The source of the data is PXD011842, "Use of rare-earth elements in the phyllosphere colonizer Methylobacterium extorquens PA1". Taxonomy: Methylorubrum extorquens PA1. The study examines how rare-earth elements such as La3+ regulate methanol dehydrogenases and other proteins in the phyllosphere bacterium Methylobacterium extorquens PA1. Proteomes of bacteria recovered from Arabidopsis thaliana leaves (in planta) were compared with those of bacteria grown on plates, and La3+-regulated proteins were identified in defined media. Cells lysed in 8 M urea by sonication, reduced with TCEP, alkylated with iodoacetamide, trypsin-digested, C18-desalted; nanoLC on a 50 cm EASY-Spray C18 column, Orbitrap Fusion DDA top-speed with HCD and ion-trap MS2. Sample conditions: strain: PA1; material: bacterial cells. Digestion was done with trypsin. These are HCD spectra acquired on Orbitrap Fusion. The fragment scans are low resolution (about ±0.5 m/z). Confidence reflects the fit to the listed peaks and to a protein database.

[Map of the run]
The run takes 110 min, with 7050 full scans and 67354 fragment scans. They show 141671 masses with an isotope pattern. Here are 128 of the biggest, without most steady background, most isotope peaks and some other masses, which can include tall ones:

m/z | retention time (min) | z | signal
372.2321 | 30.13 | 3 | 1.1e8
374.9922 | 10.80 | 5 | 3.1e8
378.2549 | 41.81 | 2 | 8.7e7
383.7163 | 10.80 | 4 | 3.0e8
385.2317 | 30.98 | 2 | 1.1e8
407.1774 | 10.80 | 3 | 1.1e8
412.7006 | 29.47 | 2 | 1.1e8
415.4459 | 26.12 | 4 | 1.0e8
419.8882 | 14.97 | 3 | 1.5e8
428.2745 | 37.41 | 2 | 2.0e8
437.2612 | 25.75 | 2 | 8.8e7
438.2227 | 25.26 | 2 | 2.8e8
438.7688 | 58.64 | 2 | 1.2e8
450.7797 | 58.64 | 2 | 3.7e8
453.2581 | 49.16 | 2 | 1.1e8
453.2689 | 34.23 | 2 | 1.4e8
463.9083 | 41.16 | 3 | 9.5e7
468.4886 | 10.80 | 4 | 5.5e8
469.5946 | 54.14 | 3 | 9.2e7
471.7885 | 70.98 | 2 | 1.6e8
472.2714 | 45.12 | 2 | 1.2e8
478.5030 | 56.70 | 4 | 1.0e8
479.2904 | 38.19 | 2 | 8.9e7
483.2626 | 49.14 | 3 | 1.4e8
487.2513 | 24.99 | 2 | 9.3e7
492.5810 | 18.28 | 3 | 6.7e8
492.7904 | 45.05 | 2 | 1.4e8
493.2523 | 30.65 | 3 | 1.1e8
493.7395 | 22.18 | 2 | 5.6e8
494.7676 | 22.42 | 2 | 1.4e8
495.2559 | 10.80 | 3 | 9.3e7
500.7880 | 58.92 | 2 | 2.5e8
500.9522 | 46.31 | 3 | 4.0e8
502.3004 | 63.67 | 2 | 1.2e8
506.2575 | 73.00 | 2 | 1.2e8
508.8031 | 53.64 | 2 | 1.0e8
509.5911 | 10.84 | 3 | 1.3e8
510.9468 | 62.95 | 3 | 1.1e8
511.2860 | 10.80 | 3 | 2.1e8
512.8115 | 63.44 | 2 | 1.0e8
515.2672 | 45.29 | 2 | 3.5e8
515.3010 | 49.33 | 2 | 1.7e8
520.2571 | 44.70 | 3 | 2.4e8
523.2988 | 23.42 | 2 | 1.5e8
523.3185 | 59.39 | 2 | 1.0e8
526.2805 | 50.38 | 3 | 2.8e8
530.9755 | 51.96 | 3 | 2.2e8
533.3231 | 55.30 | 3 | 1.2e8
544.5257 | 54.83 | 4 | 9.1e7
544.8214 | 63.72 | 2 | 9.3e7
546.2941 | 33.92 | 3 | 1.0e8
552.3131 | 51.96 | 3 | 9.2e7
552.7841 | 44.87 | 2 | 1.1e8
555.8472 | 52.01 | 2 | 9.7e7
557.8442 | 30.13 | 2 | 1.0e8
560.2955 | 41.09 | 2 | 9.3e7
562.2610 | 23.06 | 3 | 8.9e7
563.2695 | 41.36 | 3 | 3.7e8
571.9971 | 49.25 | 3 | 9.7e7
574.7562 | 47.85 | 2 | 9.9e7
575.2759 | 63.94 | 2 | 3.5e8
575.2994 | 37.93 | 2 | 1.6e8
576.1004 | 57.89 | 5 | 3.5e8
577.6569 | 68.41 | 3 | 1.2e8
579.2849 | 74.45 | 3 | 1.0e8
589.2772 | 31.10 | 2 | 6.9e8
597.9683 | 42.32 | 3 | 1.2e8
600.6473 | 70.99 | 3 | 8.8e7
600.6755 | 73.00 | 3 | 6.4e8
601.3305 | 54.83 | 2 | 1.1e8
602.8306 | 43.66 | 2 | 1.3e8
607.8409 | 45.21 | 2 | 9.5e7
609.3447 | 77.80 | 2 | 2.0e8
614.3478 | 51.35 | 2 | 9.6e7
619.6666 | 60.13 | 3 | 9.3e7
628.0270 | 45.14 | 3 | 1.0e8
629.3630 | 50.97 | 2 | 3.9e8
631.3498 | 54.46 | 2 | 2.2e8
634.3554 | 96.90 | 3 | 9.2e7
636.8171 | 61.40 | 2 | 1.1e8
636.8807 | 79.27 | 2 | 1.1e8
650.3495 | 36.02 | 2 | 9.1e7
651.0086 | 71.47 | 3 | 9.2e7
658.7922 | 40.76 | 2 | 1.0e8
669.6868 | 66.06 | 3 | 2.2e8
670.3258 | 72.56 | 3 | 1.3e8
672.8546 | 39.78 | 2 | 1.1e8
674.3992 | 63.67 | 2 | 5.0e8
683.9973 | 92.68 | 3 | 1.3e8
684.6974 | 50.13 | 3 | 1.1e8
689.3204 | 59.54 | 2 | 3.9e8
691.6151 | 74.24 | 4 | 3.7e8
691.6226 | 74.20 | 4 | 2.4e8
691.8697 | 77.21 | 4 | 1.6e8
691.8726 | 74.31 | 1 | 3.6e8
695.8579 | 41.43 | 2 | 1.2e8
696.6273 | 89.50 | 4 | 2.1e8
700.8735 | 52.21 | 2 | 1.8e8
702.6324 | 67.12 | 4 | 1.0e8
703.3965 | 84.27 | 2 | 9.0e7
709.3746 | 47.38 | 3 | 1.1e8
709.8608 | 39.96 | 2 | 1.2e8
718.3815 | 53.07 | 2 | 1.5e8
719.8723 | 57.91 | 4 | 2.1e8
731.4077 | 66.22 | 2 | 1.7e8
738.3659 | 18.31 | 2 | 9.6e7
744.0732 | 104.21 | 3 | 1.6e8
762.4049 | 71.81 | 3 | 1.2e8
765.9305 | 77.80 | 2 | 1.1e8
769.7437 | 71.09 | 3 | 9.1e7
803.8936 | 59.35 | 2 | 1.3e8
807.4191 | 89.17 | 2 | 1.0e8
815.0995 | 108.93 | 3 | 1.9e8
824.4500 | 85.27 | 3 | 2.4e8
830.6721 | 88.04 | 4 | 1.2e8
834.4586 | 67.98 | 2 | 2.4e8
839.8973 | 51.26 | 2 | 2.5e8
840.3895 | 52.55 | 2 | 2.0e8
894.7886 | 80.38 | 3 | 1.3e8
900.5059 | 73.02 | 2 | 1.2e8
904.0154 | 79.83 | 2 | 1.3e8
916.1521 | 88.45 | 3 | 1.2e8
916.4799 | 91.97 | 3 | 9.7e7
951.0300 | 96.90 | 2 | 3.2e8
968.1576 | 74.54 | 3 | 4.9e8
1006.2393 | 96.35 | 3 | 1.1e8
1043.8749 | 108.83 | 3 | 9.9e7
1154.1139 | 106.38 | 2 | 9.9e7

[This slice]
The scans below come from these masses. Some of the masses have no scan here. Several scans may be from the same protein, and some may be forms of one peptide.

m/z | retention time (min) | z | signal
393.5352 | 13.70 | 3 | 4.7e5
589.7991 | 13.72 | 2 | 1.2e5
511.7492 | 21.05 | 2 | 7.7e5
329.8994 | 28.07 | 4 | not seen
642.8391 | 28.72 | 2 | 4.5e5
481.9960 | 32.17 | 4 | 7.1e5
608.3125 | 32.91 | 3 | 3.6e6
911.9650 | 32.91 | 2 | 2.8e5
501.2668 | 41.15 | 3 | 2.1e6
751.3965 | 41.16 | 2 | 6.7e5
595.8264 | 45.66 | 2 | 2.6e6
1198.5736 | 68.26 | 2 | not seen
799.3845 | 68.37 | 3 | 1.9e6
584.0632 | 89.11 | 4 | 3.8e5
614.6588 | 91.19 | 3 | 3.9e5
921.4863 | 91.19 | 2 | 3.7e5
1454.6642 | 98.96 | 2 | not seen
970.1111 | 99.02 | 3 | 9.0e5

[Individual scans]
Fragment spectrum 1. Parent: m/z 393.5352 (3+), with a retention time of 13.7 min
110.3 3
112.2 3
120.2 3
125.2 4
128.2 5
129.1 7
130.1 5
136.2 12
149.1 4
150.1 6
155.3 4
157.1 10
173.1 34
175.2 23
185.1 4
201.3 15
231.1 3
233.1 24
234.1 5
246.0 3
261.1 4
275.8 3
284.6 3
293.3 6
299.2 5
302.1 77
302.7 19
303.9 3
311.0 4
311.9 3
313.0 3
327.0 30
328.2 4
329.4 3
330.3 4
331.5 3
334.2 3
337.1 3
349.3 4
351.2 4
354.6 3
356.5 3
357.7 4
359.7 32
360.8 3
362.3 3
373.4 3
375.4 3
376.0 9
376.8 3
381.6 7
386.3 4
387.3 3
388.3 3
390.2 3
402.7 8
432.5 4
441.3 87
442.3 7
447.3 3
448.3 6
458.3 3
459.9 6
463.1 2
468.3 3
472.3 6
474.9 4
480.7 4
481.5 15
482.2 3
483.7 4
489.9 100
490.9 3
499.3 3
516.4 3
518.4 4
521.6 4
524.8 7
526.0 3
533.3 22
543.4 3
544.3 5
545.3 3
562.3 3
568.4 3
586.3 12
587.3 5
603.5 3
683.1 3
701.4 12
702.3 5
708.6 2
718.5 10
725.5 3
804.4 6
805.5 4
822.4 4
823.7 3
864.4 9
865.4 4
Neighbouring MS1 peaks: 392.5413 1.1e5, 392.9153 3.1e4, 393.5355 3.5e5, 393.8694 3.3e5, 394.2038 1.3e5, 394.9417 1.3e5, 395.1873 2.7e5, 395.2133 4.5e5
ID: ISPYDSNARR (confidence 99%)
Matched peaks: 136.2 Y immonium; 173.1 a2+; 175.2 y1+; 201.3 b2+; 302.1 y5++; 327.0 y8+++; 359.7 y6++; 441.3 y7++; 489.9 y8++; 516.4 y4+; 533.3 y9++; 586.3 y5-NH3+; 587.3 y5-NH3+ 13C; 603.5 y5+; 701.4 y6-NH3+; 702.3 y6-NH3+ 13C; 718.5 y6+; 864.4 y7-NH3+; 865.4 y7-NH3+ 13C

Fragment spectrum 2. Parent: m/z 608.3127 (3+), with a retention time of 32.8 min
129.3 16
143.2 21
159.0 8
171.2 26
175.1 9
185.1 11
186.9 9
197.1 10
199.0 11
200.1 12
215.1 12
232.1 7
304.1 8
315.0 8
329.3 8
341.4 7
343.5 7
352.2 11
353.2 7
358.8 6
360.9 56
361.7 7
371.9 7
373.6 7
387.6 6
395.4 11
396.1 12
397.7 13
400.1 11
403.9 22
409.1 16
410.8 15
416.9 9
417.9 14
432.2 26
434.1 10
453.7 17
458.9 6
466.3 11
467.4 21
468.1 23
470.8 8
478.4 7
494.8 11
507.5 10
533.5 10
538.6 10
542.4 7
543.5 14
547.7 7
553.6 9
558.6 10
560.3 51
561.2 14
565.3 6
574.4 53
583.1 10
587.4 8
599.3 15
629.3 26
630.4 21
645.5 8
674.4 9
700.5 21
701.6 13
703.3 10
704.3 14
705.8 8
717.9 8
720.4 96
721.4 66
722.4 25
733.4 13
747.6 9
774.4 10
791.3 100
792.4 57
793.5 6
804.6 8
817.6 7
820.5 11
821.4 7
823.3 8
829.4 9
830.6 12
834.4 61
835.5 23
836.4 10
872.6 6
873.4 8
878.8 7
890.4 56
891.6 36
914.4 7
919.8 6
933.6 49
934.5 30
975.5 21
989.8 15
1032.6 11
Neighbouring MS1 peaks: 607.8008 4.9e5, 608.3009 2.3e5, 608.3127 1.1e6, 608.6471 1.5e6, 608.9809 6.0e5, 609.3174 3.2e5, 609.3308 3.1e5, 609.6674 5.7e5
ID: ITHNPTGIVVAC(+57.02)QQER (confidence 99%)
Matched peaks: 175.1 y1+; 197.1 b2-H2O+; 215.1 b2+; 304.1 y2+; 352.2 b3+; 360.9 y5++; 417.9 b8++; 432.2 y3+; 466.3 b4+; 467.4 b9++; 560.3 y4+; 561.2 y4+ 13C; 703.3 b7-H2O+ or y5-NH3+; 704.3 b7-NH3+; 720.4 y5+; 791.3 y6+; 792.4 y6+ 13C; 834.4 b8+; 835.5 b8+ 13C; 873.4 y7-NH3+; 890.4 y7+; 891.6 y7+ 13C; 933.6 b9+; 934.5 b9+ 13C; 1032.6 b10+

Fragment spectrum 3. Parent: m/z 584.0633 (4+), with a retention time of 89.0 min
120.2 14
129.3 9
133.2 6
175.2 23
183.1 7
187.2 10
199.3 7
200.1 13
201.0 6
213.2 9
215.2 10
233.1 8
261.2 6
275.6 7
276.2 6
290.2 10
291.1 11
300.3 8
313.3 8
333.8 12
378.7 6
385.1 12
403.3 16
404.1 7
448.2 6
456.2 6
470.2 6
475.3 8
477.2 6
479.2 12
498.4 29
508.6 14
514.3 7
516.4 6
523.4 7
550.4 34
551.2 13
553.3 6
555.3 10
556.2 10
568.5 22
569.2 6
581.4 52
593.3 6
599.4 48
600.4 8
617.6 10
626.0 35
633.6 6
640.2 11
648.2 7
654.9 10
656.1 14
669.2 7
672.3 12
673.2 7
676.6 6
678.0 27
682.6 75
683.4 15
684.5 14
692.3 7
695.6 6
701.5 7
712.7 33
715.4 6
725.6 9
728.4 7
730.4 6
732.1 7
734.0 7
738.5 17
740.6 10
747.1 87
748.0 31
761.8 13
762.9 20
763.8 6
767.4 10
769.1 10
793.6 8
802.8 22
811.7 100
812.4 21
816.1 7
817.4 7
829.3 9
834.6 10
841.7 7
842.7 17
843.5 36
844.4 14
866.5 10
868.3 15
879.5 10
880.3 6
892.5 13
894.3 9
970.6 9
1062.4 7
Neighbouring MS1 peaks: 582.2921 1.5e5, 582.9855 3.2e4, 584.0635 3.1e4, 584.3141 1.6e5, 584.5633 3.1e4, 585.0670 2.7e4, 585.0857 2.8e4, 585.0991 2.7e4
ID: RDLLTLEELDRLC(+57.02)GVFIDR (confidence 99%)
Matched peaks: 120.2 F immonium; 129.3 a1+; 175.2 y1+; 290.2 y2+; 300.3 b5++; 403.3 y3+; 498.4 b4+ or y12+++; 550.4 y4+; 551.2 y4+ 13C; 568.5 y9++; 581.4 b5-H2O+; 599.4 b5+; 600.4 b5+ 13C; 626.0 y10++; 678.0 b11++; 682.6 y11++; 712.7 b6+; 725.6 b12-H2O++; 747.1 y12++; 811.7 y13++; 841.7 b7+; 866.5 y7+; 868.3 y14++; 892.5 b15++; 970.6 b8+

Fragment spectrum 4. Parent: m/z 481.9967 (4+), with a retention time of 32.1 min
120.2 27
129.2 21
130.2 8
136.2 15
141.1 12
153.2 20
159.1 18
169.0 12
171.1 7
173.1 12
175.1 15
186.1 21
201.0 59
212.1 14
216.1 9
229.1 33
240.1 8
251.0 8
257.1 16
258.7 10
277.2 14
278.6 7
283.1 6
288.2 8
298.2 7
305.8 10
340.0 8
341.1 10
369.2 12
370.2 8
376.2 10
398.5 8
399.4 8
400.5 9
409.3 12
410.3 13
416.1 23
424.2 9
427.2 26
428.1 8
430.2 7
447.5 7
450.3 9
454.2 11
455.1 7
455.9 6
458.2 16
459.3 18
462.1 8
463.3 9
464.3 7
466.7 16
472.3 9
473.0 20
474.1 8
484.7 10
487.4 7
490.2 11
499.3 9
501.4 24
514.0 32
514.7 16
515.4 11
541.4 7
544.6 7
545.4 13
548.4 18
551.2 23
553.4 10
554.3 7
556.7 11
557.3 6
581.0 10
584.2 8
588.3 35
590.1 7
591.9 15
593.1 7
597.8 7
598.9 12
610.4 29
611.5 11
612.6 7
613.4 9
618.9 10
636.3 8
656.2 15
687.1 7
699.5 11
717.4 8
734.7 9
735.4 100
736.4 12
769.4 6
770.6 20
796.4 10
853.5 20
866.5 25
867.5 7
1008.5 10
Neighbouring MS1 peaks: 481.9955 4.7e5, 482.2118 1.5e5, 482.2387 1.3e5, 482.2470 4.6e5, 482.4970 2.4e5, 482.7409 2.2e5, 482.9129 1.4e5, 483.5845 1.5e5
ID: ANAEAASKTDIGWGHQIR (confidence 99%)
Matched peaks: 159.1 W immonium; 175.1 y1+; 186.1 b2+; 229.1 a3+; 240.1 b3-NH3+; 257.1 b3+; 288.2 y2+; 369.2 b4-NH3+; 514.0 y14+++; 541.4 y9++; 553.4 y4+; 591.9 y10++; 610.4 y5+; 611.5 y5+ 13C; 656.2 y11++; 687.1 b14++; 699.5 y12++; 770.6 y14++; 796.4 y6+; 853.5 y7+

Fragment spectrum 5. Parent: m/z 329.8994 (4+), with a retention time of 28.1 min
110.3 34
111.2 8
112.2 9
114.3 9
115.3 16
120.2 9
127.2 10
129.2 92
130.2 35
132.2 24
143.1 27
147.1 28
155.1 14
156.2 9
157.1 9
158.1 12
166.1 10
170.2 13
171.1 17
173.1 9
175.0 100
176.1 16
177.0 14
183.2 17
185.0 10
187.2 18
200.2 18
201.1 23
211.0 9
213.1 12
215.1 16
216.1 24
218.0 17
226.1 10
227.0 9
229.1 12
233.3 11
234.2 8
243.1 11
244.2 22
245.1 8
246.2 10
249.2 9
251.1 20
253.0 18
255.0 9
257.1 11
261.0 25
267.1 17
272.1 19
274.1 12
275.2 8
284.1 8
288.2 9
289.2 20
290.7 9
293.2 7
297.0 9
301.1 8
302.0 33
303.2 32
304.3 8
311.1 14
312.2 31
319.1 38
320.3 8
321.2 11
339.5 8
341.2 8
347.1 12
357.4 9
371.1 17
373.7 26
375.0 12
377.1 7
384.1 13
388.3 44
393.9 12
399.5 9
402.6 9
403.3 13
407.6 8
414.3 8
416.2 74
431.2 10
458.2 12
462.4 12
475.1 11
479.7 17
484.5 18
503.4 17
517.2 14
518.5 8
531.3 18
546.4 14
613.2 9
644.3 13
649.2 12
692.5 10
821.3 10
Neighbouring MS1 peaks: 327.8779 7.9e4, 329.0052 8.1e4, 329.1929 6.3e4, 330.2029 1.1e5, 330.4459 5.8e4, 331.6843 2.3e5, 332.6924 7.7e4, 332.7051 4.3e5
ID: no reliable match

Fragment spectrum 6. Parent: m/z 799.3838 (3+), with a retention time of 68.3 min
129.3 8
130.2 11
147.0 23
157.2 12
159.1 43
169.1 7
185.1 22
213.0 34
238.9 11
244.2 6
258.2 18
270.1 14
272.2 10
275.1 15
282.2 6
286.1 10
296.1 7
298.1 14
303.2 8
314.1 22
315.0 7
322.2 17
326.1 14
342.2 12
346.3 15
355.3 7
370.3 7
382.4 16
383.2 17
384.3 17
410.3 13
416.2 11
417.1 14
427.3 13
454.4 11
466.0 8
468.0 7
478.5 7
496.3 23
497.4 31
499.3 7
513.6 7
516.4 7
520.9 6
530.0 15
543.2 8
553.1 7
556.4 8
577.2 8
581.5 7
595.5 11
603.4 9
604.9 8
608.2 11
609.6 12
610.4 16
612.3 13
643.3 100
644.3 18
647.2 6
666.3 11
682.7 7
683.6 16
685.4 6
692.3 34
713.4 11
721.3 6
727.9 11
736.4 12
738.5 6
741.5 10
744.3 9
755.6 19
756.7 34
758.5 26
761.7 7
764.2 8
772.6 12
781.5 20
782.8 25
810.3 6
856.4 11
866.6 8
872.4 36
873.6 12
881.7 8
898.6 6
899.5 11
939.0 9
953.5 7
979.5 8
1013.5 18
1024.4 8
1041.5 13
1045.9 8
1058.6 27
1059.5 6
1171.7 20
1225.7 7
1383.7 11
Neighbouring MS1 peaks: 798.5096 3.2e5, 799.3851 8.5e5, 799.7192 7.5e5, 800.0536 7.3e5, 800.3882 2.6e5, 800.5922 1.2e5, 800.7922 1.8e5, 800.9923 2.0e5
ID: LAELNAASENPDLWNDPEAAQK (confidence 99%)
Matched peaks: 130.2 y1-NH3+; 147.0 y1+; 157.2 a2+; 159.1 W immonium; 185.1 b2+; 258.2 y2-NH3+; 275.1 y2+; 296.1 b3-H2O+; 314.1 b3+; 322.2 y6++; 346.3 y3+; 417.1 y4+; 427.3 b4+; 530.0 y9++; 612.3 b6+; 643.3 y6+; 644.3 y6+ 13C; 666.3 b7-NH3+; 683.6 b7+ or y12-H2O++; 692.3 y12++; 758.5 y7+; 872.4 y8+; 873.6 y8+ 13C; 899.5 b9+; 1013.5 b10+; 1041.5 y9-NH3+; 1058.6 y9+; 1059.5 y9+ 13C; 1171.7 y10+; 1225.7 b12+; 1383.7 y12+

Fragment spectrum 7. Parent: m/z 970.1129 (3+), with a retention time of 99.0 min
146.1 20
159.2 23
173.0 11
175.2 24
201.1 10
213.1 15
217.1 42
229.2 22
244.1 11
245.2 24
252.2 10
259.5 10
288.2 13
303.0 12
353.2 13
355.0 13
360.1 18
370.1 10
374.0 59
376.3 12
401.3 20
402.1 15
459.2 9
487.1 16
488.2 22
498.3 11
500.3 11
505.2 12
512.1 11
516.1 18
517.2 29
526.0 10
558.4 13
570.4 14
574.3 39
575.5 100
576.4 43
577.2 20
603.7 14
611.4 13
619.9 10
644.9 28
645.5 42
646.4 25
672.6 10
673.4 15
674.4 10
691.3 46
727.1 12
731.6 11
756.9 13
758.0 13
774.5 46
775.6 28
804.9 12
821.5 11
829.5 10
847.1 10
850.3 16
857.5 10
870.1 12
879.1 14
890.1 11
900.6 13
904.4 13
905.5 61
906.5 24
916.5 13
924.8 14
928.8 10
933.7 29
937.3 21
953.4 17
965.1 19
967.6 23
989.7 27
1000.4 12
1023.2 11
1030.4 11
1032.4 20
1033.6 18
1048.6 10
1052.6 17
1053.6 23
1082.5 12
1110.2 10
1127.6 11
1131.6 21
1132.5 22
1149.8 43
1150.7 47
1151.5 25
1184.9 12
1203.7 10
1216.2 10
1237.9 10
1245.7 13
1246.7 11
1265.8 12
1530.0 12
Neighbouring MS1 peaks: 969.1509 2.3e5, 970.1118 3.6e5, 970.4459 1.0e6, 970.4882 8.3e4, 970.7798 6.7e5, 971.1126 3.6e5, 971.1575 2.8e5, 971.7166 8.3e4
ID: TGTQSTDPDEVLDGDLDPFMEASLAQR (confidence 99%)
Matched peaks: 159.2 b2+; 175.2 y1+; 574.3 y5+; 575.5 y10++; 645.5 y6+; 673.4 b7-H2O+; 691.3 b7+; 774.5 y7+; 905.5 y8+; 906.5 y8+ 13C; 1032.4 b10+; 1052.6 y9+; 1131.6 b11+; 1132.5 b21++ or y10-NH3+; 1149.8 y10+

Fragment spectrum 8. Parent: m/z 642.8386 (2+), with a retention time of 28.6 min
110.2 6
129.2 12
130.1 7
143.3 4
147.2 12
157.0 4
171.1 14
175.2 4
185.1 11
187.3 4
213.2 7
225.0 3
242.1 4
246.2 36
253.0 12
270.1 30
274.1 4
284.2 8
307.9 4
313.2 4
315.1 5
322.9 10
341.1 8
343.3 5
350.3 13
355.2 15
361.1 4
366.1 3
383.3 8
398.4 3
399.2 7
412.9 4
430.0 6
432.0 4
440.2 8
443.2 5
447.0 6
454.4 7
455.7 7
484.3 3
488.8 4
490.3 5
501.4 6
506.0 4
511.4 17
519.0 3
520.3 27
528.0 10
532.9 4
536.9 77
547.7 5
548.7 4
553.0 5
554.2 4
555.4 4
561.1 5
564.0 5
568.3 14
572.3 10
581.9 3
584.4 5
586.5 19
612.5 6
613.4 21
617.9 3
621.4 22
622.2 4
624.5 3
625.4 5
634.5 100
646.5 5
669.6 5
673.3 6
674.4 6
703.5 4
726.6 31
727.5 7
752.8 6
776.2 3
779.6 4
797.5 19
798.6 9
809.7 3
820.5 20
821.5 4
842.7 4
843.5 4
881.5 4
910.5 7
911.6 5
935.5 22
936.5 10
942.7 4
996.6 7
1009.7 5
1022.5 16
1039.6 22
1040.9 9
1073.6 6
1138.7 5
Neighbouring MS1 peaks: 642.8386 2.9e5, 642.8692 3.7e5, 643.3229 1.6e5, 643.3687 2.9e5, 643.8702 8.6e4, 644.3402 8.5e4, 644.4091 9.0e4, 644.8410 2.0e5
ID: IVHDFTAASPAR (confidence 99%)
Matched peaks: 110.2 H immonium; 175.2 y1+; 185.1 a2+; 213.2 b2+; 246.2 y2+; 343.3 y3+; 350.3 b3+; 484.3 y5-NH3+; 501.4 y5+; 528.0 y10-H2O++; 536.9 y10++; 572.3 y6+; 584.4 a5+; 586.5 y11++; 612.5 b5+; 820.5 y8+; 821.5 y8+ 13C; 935.5 y9+; 936.5 y9+ 13C; 942.7 b9+; 1039.6 b10+

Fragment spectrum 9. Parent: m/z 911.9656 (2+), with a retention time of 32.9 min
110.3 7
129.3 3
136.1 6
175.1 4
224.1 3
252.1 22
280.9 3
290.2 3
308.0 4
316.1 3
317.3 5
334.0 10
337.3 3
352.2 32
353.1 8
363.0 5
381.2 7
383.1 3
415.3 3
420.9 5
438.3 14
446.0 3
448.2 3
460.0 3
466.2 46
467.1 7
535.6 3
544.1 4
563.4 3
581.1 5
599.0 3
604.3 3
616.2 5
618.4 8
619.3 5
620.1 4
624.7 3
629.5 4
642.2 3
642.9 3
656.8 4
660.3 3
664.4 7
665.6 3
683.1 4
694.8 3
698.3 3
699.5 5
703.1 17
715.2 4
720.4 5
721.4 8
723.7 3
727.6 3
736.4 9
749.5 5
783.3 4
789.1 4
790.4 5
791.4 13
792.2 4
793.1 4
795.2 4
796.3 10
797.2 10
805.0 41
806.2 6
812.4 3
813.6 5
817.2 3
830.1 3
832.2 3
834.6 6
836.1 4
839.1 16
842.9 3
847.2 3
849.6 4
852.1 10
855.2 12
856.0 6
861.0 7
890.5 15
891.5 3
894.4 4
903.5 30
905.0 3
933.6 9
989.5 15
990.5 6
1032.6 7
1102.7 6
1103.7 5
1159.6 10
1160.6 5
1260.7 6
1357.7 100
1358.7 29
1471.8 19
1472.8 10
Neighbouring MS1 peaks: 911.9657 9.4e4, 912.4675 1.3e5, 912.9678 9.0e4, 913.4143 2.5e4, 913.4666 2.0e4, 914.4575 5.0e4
The same neutral mass as scan 2, in a different charge state and at about the same time. The peaks in common include that scan's b4+, b8+, b9+, b10+, y1+, y5+, y6+ and y7+.
ID: ITHNPTGIVVAC(+57.02)QQER (confidence 99%)
Matched peaks: 175.1 y1+; 352.2 b3+; 353.1 b3+ 13C; 415.3 y3-NH3+; 438.3 a4+; 448.2 b4-H2O+; 466.2 b4+; 467.1 b4+ 13C; 563.4 b5+; 664.4 b6+; 665.6 b6+ 13C; 720.4 y5+; 721.4 b7+; 736.4 y13++; 791.4 y6+; 805.0 y14++; 834.6 b8+; 890.5 y7+; 891.5 y7+ 13C; 933.6 b9+; 989.5 y8+; 990.5 y8+ 13C; 1032.6 b10+; 1102.7 y9+; 1159.6 y10+; 1160.6 y10+ 13C; 1260.7 y11+; 1357.7 y12+; 1358.7 y12+ 13C; 1471.8 y13+; 1472.8 y13+ 13C

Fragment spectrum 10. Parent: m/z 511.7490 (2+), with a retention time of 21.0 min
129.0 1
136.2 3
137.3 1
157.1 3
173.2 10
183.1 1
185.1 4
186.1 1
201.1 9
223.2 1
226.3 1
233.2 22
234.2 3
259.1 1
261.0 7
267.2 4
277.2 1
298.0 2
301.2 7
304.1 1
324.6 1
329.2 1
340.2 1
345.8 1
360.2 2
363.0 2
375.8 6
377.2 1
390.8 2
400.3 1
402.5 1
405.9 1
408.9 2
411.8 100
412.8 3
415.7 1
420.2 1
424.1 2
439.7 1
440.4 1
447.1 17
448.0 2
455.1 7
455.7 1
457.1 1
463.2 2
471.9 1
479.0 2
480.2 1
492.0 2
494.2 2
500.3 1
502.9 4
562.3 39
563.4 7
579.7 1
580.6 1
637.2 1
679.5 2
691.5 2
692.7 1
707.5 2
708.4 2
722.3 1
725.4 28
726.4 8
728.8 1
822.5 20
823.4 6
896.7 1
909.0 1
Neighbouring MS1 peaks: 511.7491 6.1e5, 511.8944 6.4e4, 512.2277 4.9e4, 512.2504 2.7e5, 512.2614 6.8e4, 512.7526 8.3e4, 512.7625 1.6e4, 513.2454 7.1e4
Relative to scan 1, this peptide measures about 156.10 Da lighter. Shared peaks include scan 1's b2+. Moved by the same mass, divided by the ion's charge: that scan's y5+ to 447.1 (y4+ here), y6+ to 562.3 (y5+ here), y8++ to 411.8 (y7++ here).
ID: ISPYDSNAR (confidence 99%)
Matched peaks: 136.2 Y immonium; 157.1 y1-H2O+; 173.2 a2+; 201.1 b2+; 411.8 y7++; 447.1 y4+; 448.0 y4+ 13C; 502.9 p-H2O++; 562.3 y5+; 563.4 y5+ 13C; 725.4 y6+; 726.4 y6+ 13C; 822.5 y7+; 823.4 y7+ 13C

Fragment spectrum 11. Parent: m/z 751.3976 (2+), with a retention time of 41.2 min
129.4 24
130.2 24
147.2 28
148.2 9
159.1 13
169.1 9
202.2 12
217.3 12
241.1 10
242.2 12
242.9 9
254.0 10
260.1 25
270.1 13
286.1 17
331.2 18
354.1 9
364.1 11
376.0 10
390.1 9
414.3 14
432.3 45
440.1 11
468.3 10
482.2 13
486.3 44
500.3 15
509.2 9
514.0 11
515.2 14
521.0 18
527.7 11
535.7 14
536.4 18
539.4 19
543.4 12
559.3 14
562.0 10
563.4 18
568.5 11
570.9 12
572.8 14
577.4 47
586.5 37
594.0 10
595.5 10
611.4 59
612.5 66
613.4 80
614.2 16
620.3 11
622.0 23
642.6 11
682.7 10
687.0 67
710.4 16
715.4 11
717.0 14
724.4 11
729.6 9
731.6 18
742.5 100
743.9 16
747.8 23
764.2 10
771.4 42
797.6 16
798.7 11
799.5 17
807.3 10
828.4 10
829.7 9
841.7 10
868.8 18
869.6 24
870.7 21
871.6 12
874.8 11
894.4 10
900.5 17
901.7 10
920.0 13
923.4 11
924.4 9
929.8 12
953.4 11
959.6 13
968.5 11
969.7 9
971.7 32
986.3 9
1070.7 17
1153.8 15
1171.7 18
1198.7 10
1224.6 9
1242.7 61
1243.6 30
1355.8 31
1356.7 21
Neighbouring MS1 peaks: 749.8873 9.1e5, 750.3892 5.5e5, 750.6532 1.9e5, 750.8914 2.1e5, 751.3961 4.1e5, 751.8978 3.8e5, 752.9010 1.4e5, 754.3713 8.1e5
ID: ERQELDEAVTAIK (confidence 99%)
Matched peaks: 147.2 y1+; 260.1 y2+; 286.1 b2+; 331.2 y3+; 414.3 b3+; 432.3 y4+; 486.3 b8++; 543.4 b4+; 586.5 b10++; 687.0 y12++; 731.6 y7+; 742.5 p-H2O++; 771.4 b6+; 900.5 b7+; 901.7 b7+ 13C; 959.6 y9+; 971.7 b8+; 1070.7 b9+ or y10-H2O+; 1171.7 b10+; 1224.6 b11-H2O+; 1242.7 b11+; 1243.6 b11+ 13C; 1355.8 b12+; 1356.7 b12+ 13C

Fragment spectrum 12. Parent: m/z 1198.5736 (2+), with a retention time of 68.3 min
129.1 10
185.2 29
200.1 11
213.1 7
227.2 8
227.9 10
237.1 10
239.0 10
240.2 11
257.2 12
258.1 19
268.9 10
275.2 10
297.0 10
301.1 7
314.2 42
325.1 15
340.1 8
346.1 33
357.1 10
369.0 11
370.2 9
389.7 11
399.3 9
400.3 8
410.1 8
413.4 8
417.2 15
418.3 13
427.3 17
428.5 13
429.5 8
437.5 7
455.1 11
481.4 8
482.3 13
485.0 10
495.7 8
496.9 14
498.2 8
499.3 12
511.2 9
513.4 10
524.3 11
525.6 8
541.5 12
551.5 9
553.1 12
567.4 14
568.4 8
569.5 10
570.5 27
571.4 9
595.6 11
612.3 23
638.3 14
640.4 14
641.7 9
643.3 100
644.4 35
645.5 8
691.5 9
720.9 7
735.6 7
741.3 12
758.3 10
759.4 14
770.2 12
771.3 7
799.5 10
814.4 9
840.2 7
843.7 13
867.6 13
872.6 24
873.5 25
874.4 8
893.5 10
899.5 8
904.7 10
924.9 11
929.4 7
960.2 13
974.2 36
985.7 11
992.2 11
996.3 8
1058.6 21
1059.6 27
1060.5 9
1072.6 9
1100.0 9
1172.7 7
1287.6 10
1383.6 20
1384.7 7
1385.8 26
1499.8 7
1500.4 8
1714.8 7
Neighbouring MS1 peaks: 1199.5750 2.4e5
The same neutral mass as scan 6, at another charge and at about the same time. Recurring here: that scan's y2+, y3+, y4+, y6+, y7+, y8+, y9+ and y12+.
ID: LAELNAASENPDLWNDPEAAQK (confidence 99%)
Matched peaks: 129.1 y1-H2O+; 185.2 b2+; 257.2 y2-H2O+; 258.1 y2-NH3+; 275.2 y2+; 314.2 b3+; 346.1 y3+; 399.3 a4+ or y4-H2O+; 417.2 y4+; 427.3 b4+; 513.4 a5+; 524.3 b5-NH3+; 541.5 b5+; 612.3 b6+; 643.3 y6+; 644.4 y6+ 13C; 741.3 y7-NH3+; 758.3 y7+; 770.2 b8+; 771.3 b8+ 13C; 872.6 y8+; 899.5 b9+; 985.7 y18++ or a10+; 996.3 b10-NH3+; 1058.6 y9+; 1383.6 y12+; 1384.7 y12+ 13C

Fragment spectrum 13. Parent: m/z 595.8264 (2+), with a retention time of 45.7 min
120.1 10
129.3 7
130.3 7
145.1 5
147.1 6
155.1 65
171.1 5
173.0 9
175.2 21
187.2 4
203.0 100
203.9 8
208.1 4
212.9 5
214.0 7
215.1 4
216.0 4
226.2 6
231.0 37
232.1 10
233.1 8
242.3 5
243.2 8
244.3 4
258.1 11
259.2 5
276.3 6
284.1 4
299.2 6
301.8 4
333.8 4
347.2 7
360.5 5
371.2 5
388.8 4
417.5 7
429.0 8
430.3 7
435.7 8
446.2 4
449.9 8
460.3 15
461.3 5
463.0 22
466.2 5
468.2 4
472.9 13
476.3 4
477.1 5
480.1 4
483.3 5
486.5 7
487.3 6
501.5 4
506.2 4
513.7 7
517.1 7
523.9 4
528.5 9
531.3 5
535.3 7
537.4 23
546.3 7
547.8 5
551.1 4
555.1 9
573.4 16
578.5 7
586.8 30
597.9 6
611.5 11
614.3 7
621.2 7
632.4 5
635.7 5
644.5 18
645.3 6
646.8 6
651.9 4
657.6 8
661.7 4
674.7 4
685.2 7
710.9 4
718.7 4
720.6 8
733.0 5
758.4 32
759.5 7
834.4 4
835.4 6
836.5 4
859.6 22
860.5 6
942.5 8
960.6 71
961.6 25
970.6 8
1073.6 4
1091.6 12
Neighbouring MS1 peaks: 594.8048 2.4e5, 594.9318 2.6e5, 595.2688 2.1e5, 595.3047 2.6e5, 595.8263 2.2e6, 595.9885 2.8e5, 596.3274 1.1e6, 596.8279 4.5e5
ID: VMTTNALLAEK (confidence 99%)
Matched peaks: 147.1 y1+; 203.0 a2+; 231.0 b2+; 258.1 y2-H2O+; 276.3 y2+; 347.2 y3+; 460.3 y4+; 461.3 y4+ 13C; 537.4 y10-H2O++; 573.4 y5+; 586.8 p-H2O++; 644.5 y6+; 645.3 y6+ 13C; 758.4 y7+; 759.5 y7+ 13C; 859.6 y8+; 860.5 y8+ 13C; 942.5 y9-H2O+; 960.6 y9+; 961.6 y9+ 13C; 1073.6 y10-H2O+; 1091.6 y10+

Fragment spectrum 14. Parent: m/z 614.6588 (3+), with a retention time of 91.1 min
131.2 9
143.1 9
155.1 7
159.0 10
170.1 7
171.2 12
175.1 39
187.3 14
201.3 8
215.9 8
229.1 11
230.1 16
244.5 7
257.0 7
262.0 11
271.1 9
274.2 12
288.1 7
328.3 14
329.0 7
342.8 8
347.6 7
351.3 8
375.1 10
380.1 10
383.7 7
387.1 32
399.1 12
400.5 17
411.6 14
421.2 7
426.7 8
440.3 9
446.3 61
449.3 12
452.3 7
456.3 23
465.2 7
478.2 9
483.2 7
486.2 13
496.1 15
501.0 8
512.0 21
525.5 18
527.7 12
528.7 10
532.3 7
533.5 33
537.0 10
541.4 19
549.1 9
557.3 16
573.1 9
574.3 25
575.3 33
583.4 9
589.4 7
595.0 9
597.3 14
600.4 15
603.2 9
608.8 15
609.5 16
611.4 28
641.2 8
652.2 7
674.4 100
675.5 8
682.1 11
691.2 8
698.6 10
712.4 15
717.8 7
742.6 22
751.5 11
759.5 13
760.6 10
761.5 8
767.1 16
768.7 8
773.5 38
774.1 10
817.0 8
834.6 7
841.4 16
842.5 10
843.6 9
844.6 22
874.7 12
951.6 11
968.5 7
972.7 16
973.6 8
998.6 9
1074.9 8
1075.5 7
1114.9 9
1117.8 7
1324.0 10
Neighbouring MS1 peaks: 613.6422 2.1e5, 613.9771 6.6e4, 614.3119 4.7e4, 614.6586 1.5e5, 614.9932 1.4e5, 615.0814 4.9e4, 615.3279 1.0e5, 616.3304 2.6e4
ID: ASPDDALVTQAVVEAISR (confidence 99%)
Matched peaks: 131.2 a2+; 175.1 y1+; 387.1 y7++; 426.7 b9-H2O++; 446.3 y4+; 486.2 b5+; 557.3 b6+; 575.3 y5+; 608.8 p-H2O+++; 652.2 b7-H2O+; 674.4 y6+; 675.5 y6+ 13C; 773.5 y7+; 834.6 b17++; 844.6 y8+; 972.7 y9+; 973.6 y9+ 13C; 998.6 b10+

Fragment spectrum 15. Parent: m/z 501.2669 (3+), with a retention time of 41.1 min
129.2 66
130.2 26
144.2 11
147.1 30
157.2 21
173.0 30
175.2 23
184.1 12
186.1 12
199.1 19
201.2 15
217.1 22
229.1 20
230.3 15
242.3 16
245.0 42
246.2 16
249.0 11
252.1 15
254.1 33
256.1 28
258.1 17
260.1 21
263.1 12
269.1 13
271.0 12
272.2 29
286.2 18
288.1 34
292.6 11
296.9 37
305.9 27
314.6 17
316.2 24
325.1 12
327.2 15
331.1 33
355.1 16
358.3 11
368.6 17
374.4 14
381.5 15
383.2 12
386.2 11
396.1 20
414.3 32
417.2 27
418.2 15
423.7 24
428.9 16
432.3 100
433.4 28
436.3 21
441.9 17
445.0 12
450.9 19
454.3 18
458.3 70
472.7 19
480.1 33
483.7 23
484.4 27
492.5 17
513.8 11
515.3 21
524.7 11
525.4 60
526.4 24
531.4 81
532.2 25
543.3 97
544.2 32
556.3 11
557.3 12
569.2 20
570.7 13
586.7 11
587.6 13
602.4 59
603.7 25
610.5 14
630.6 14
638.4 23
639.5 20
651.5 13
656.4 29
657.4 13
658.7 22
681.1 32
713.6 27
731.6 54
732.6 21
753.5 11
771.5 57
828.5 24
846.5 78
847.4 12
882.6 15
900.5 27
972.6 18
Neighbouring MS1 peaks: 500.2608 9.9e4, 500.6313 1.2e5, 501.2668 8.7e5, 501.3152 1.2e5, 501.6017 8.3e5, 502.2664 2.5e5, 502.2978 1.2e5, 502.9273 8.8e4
The same neutral mass as scan 11, in a different charge state and at about the same time. The peaks in common include scan 11's b3+, b4+, b6+, b7+, y1+, y3+, y4+ and y7+.
ID: ERQELDEAVTAIK (confidence 99%)
Matched peaks: 129.2 y1-H2O+; 147.1 y1+; 269.1 b2-NH3+; 272.2 b4++; 286.2 b2+; 331.1 y3+; 386.2 a3+ or b6++; 414.3 b3+; 432.3 y4+; 433.4 y4+ 13C; 450.9 b7++; 458.3 y12+++; 480.1 y9++; 531.4 y5+; 532.2 y5+ 13C; 543.3 b4+; 544.2 b4+ 13C; 602.4 y6+; 638.4 b5-H2O+; 656.4 b5+; 657.4 b5+ 13C; 731.6 y7+; 732.6 y7+ 13C; 771.5 b6+; 846.5 y8+; 847.4 y8+ 13C; 900.5 b7+

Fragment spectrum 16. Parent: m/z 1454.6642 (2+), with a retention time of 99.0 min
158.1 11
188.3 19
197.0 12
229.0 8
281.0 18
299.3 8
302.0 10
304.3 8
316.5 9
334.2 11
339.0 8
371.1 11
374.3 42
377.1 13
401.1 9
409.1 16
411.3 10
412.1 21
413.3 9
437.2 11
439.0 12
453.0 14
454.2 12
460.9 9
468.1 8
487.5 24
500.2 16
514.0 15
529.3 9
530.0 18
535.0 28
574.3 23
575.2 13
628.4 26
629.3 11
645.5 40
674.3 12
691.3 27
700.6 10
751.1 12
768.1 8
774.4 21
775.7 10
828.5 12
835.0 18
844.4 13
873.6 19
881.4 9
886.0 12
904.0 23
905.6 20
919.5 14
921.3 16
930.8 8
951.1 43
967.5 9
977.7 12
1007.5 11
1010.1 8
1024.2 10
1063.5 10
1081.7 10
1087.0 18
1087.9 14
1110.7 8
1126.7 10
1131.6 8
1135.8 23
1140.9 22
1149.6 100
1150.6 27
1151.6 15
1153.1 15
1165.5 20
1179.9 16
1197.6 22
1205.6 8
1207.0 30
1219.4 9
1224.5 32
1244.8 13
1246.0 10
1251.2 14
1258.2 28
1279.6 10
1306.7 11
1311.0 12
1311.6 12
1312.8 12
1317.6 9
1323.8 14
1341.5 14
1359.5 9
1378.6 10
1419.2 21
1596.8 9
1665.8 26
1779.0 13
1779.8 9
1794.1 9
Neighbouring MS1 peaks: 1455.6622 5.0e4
Same neutral mass as scan 7, at another charge and at about the same time. Shared peaks include that scan's b7+, b11+, y5+, y6+, y7+, y8+ and y10+.
ID: TGTQSTDPDEVLDGDLDPFMEASLAQR (confidence 90%)
Matched peaks: 158.1 y1-NH3+; 371.1 b4-NH3+; 374.3 y3+; 487.5 y4+; 574.3 y5+; 628.4 y6-NH3+; 629.3 y6-NH3+ 13C; 645.5 y6+; 674.3 b7-NH3+; 691.3 b7+; 774.4 y7+; 775.7 y14++; 905.6 y8+; 1131.6 b11+; 1149.6 y10+; 1150.6 y10+ 13C; 1359.5 b13+

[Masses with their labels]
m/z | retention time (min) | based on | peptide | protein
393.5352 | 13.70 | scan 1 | ISPYDSNARR | prfB
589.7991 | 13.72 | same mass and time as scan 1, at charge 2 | ISPYDSNARR | prfB
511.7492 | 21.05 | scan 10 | ISPYDSNAR | prfB
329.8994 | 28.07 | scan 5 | unknown | -
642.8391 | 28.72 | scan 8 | IVHDFTAASPAR | Uncharacterized protein (A0AAX3WJQ9)
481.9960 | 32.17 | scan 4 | ANAEAASKTDIGWGHQIR | prfB
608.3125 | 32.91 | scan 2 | ITHNPTGIVVAC(+57.02)QQER | prfB
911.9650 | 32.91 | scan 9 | ITHNPTGIVVAC(+57.02)QQER | prfB
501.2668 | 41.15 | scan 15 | ERQELDEAVTAIK | prfB
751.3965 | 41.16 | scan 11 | ERQELDEAVTAIK | prfB
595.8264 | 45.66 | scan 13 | VMTTNALLAEK | Uncharacterized protein (A0AAX3WJQ9)
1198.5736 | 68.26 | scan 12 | LAELNAASENPDLWNDPEAAQK | prfB
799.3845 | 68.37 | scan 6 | LAELNAASENPDLWNDPEAAQK | prfB
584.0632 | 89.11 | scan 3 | RDLLTLEELDRLC(+57.02)GVFIDR | moaA
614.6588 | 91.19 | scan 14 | ASPDDALVTQAVVEAISR | moaA
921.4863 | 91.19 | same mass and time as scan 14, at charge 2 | ASPDDALVTQAVVEAISR | moaA
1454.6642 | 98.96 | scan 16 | TGTQSTDPDEVLDGDLDPFMEASLAQR | prfB
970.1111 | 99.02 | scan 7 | TGTQSTDPDEVLDGDLDPFMEASLAQR | prfB

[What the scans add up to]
- Scans 1, 2, 4, 6, 7, 9, 10, 11, 12, 15 and 16: 7 peptides of Peptide chain release factor 2 (prfB, A0AAX3W9U9, Methylorubrum extorquens). These scans cover residues 32-53, 57-69, 202-211, 261-276, 305-322 and 337-363 of its 375 residues.
- Scans 3 and 14: 2 peptides of GTP 3',8-cyclase (moaA, B7KQF2, Methylorubrum extorquens). These scans cover residues 54-72 and 301-318 of its 344 residues.
- Scans 8 and 13: 2 peptides of Uncharacterized protein (KEC54_09020, A0AAX3WJQ9, Methylorubrum extorquens). These scans cover residues 181-191 and 224-235 of its 271 residues.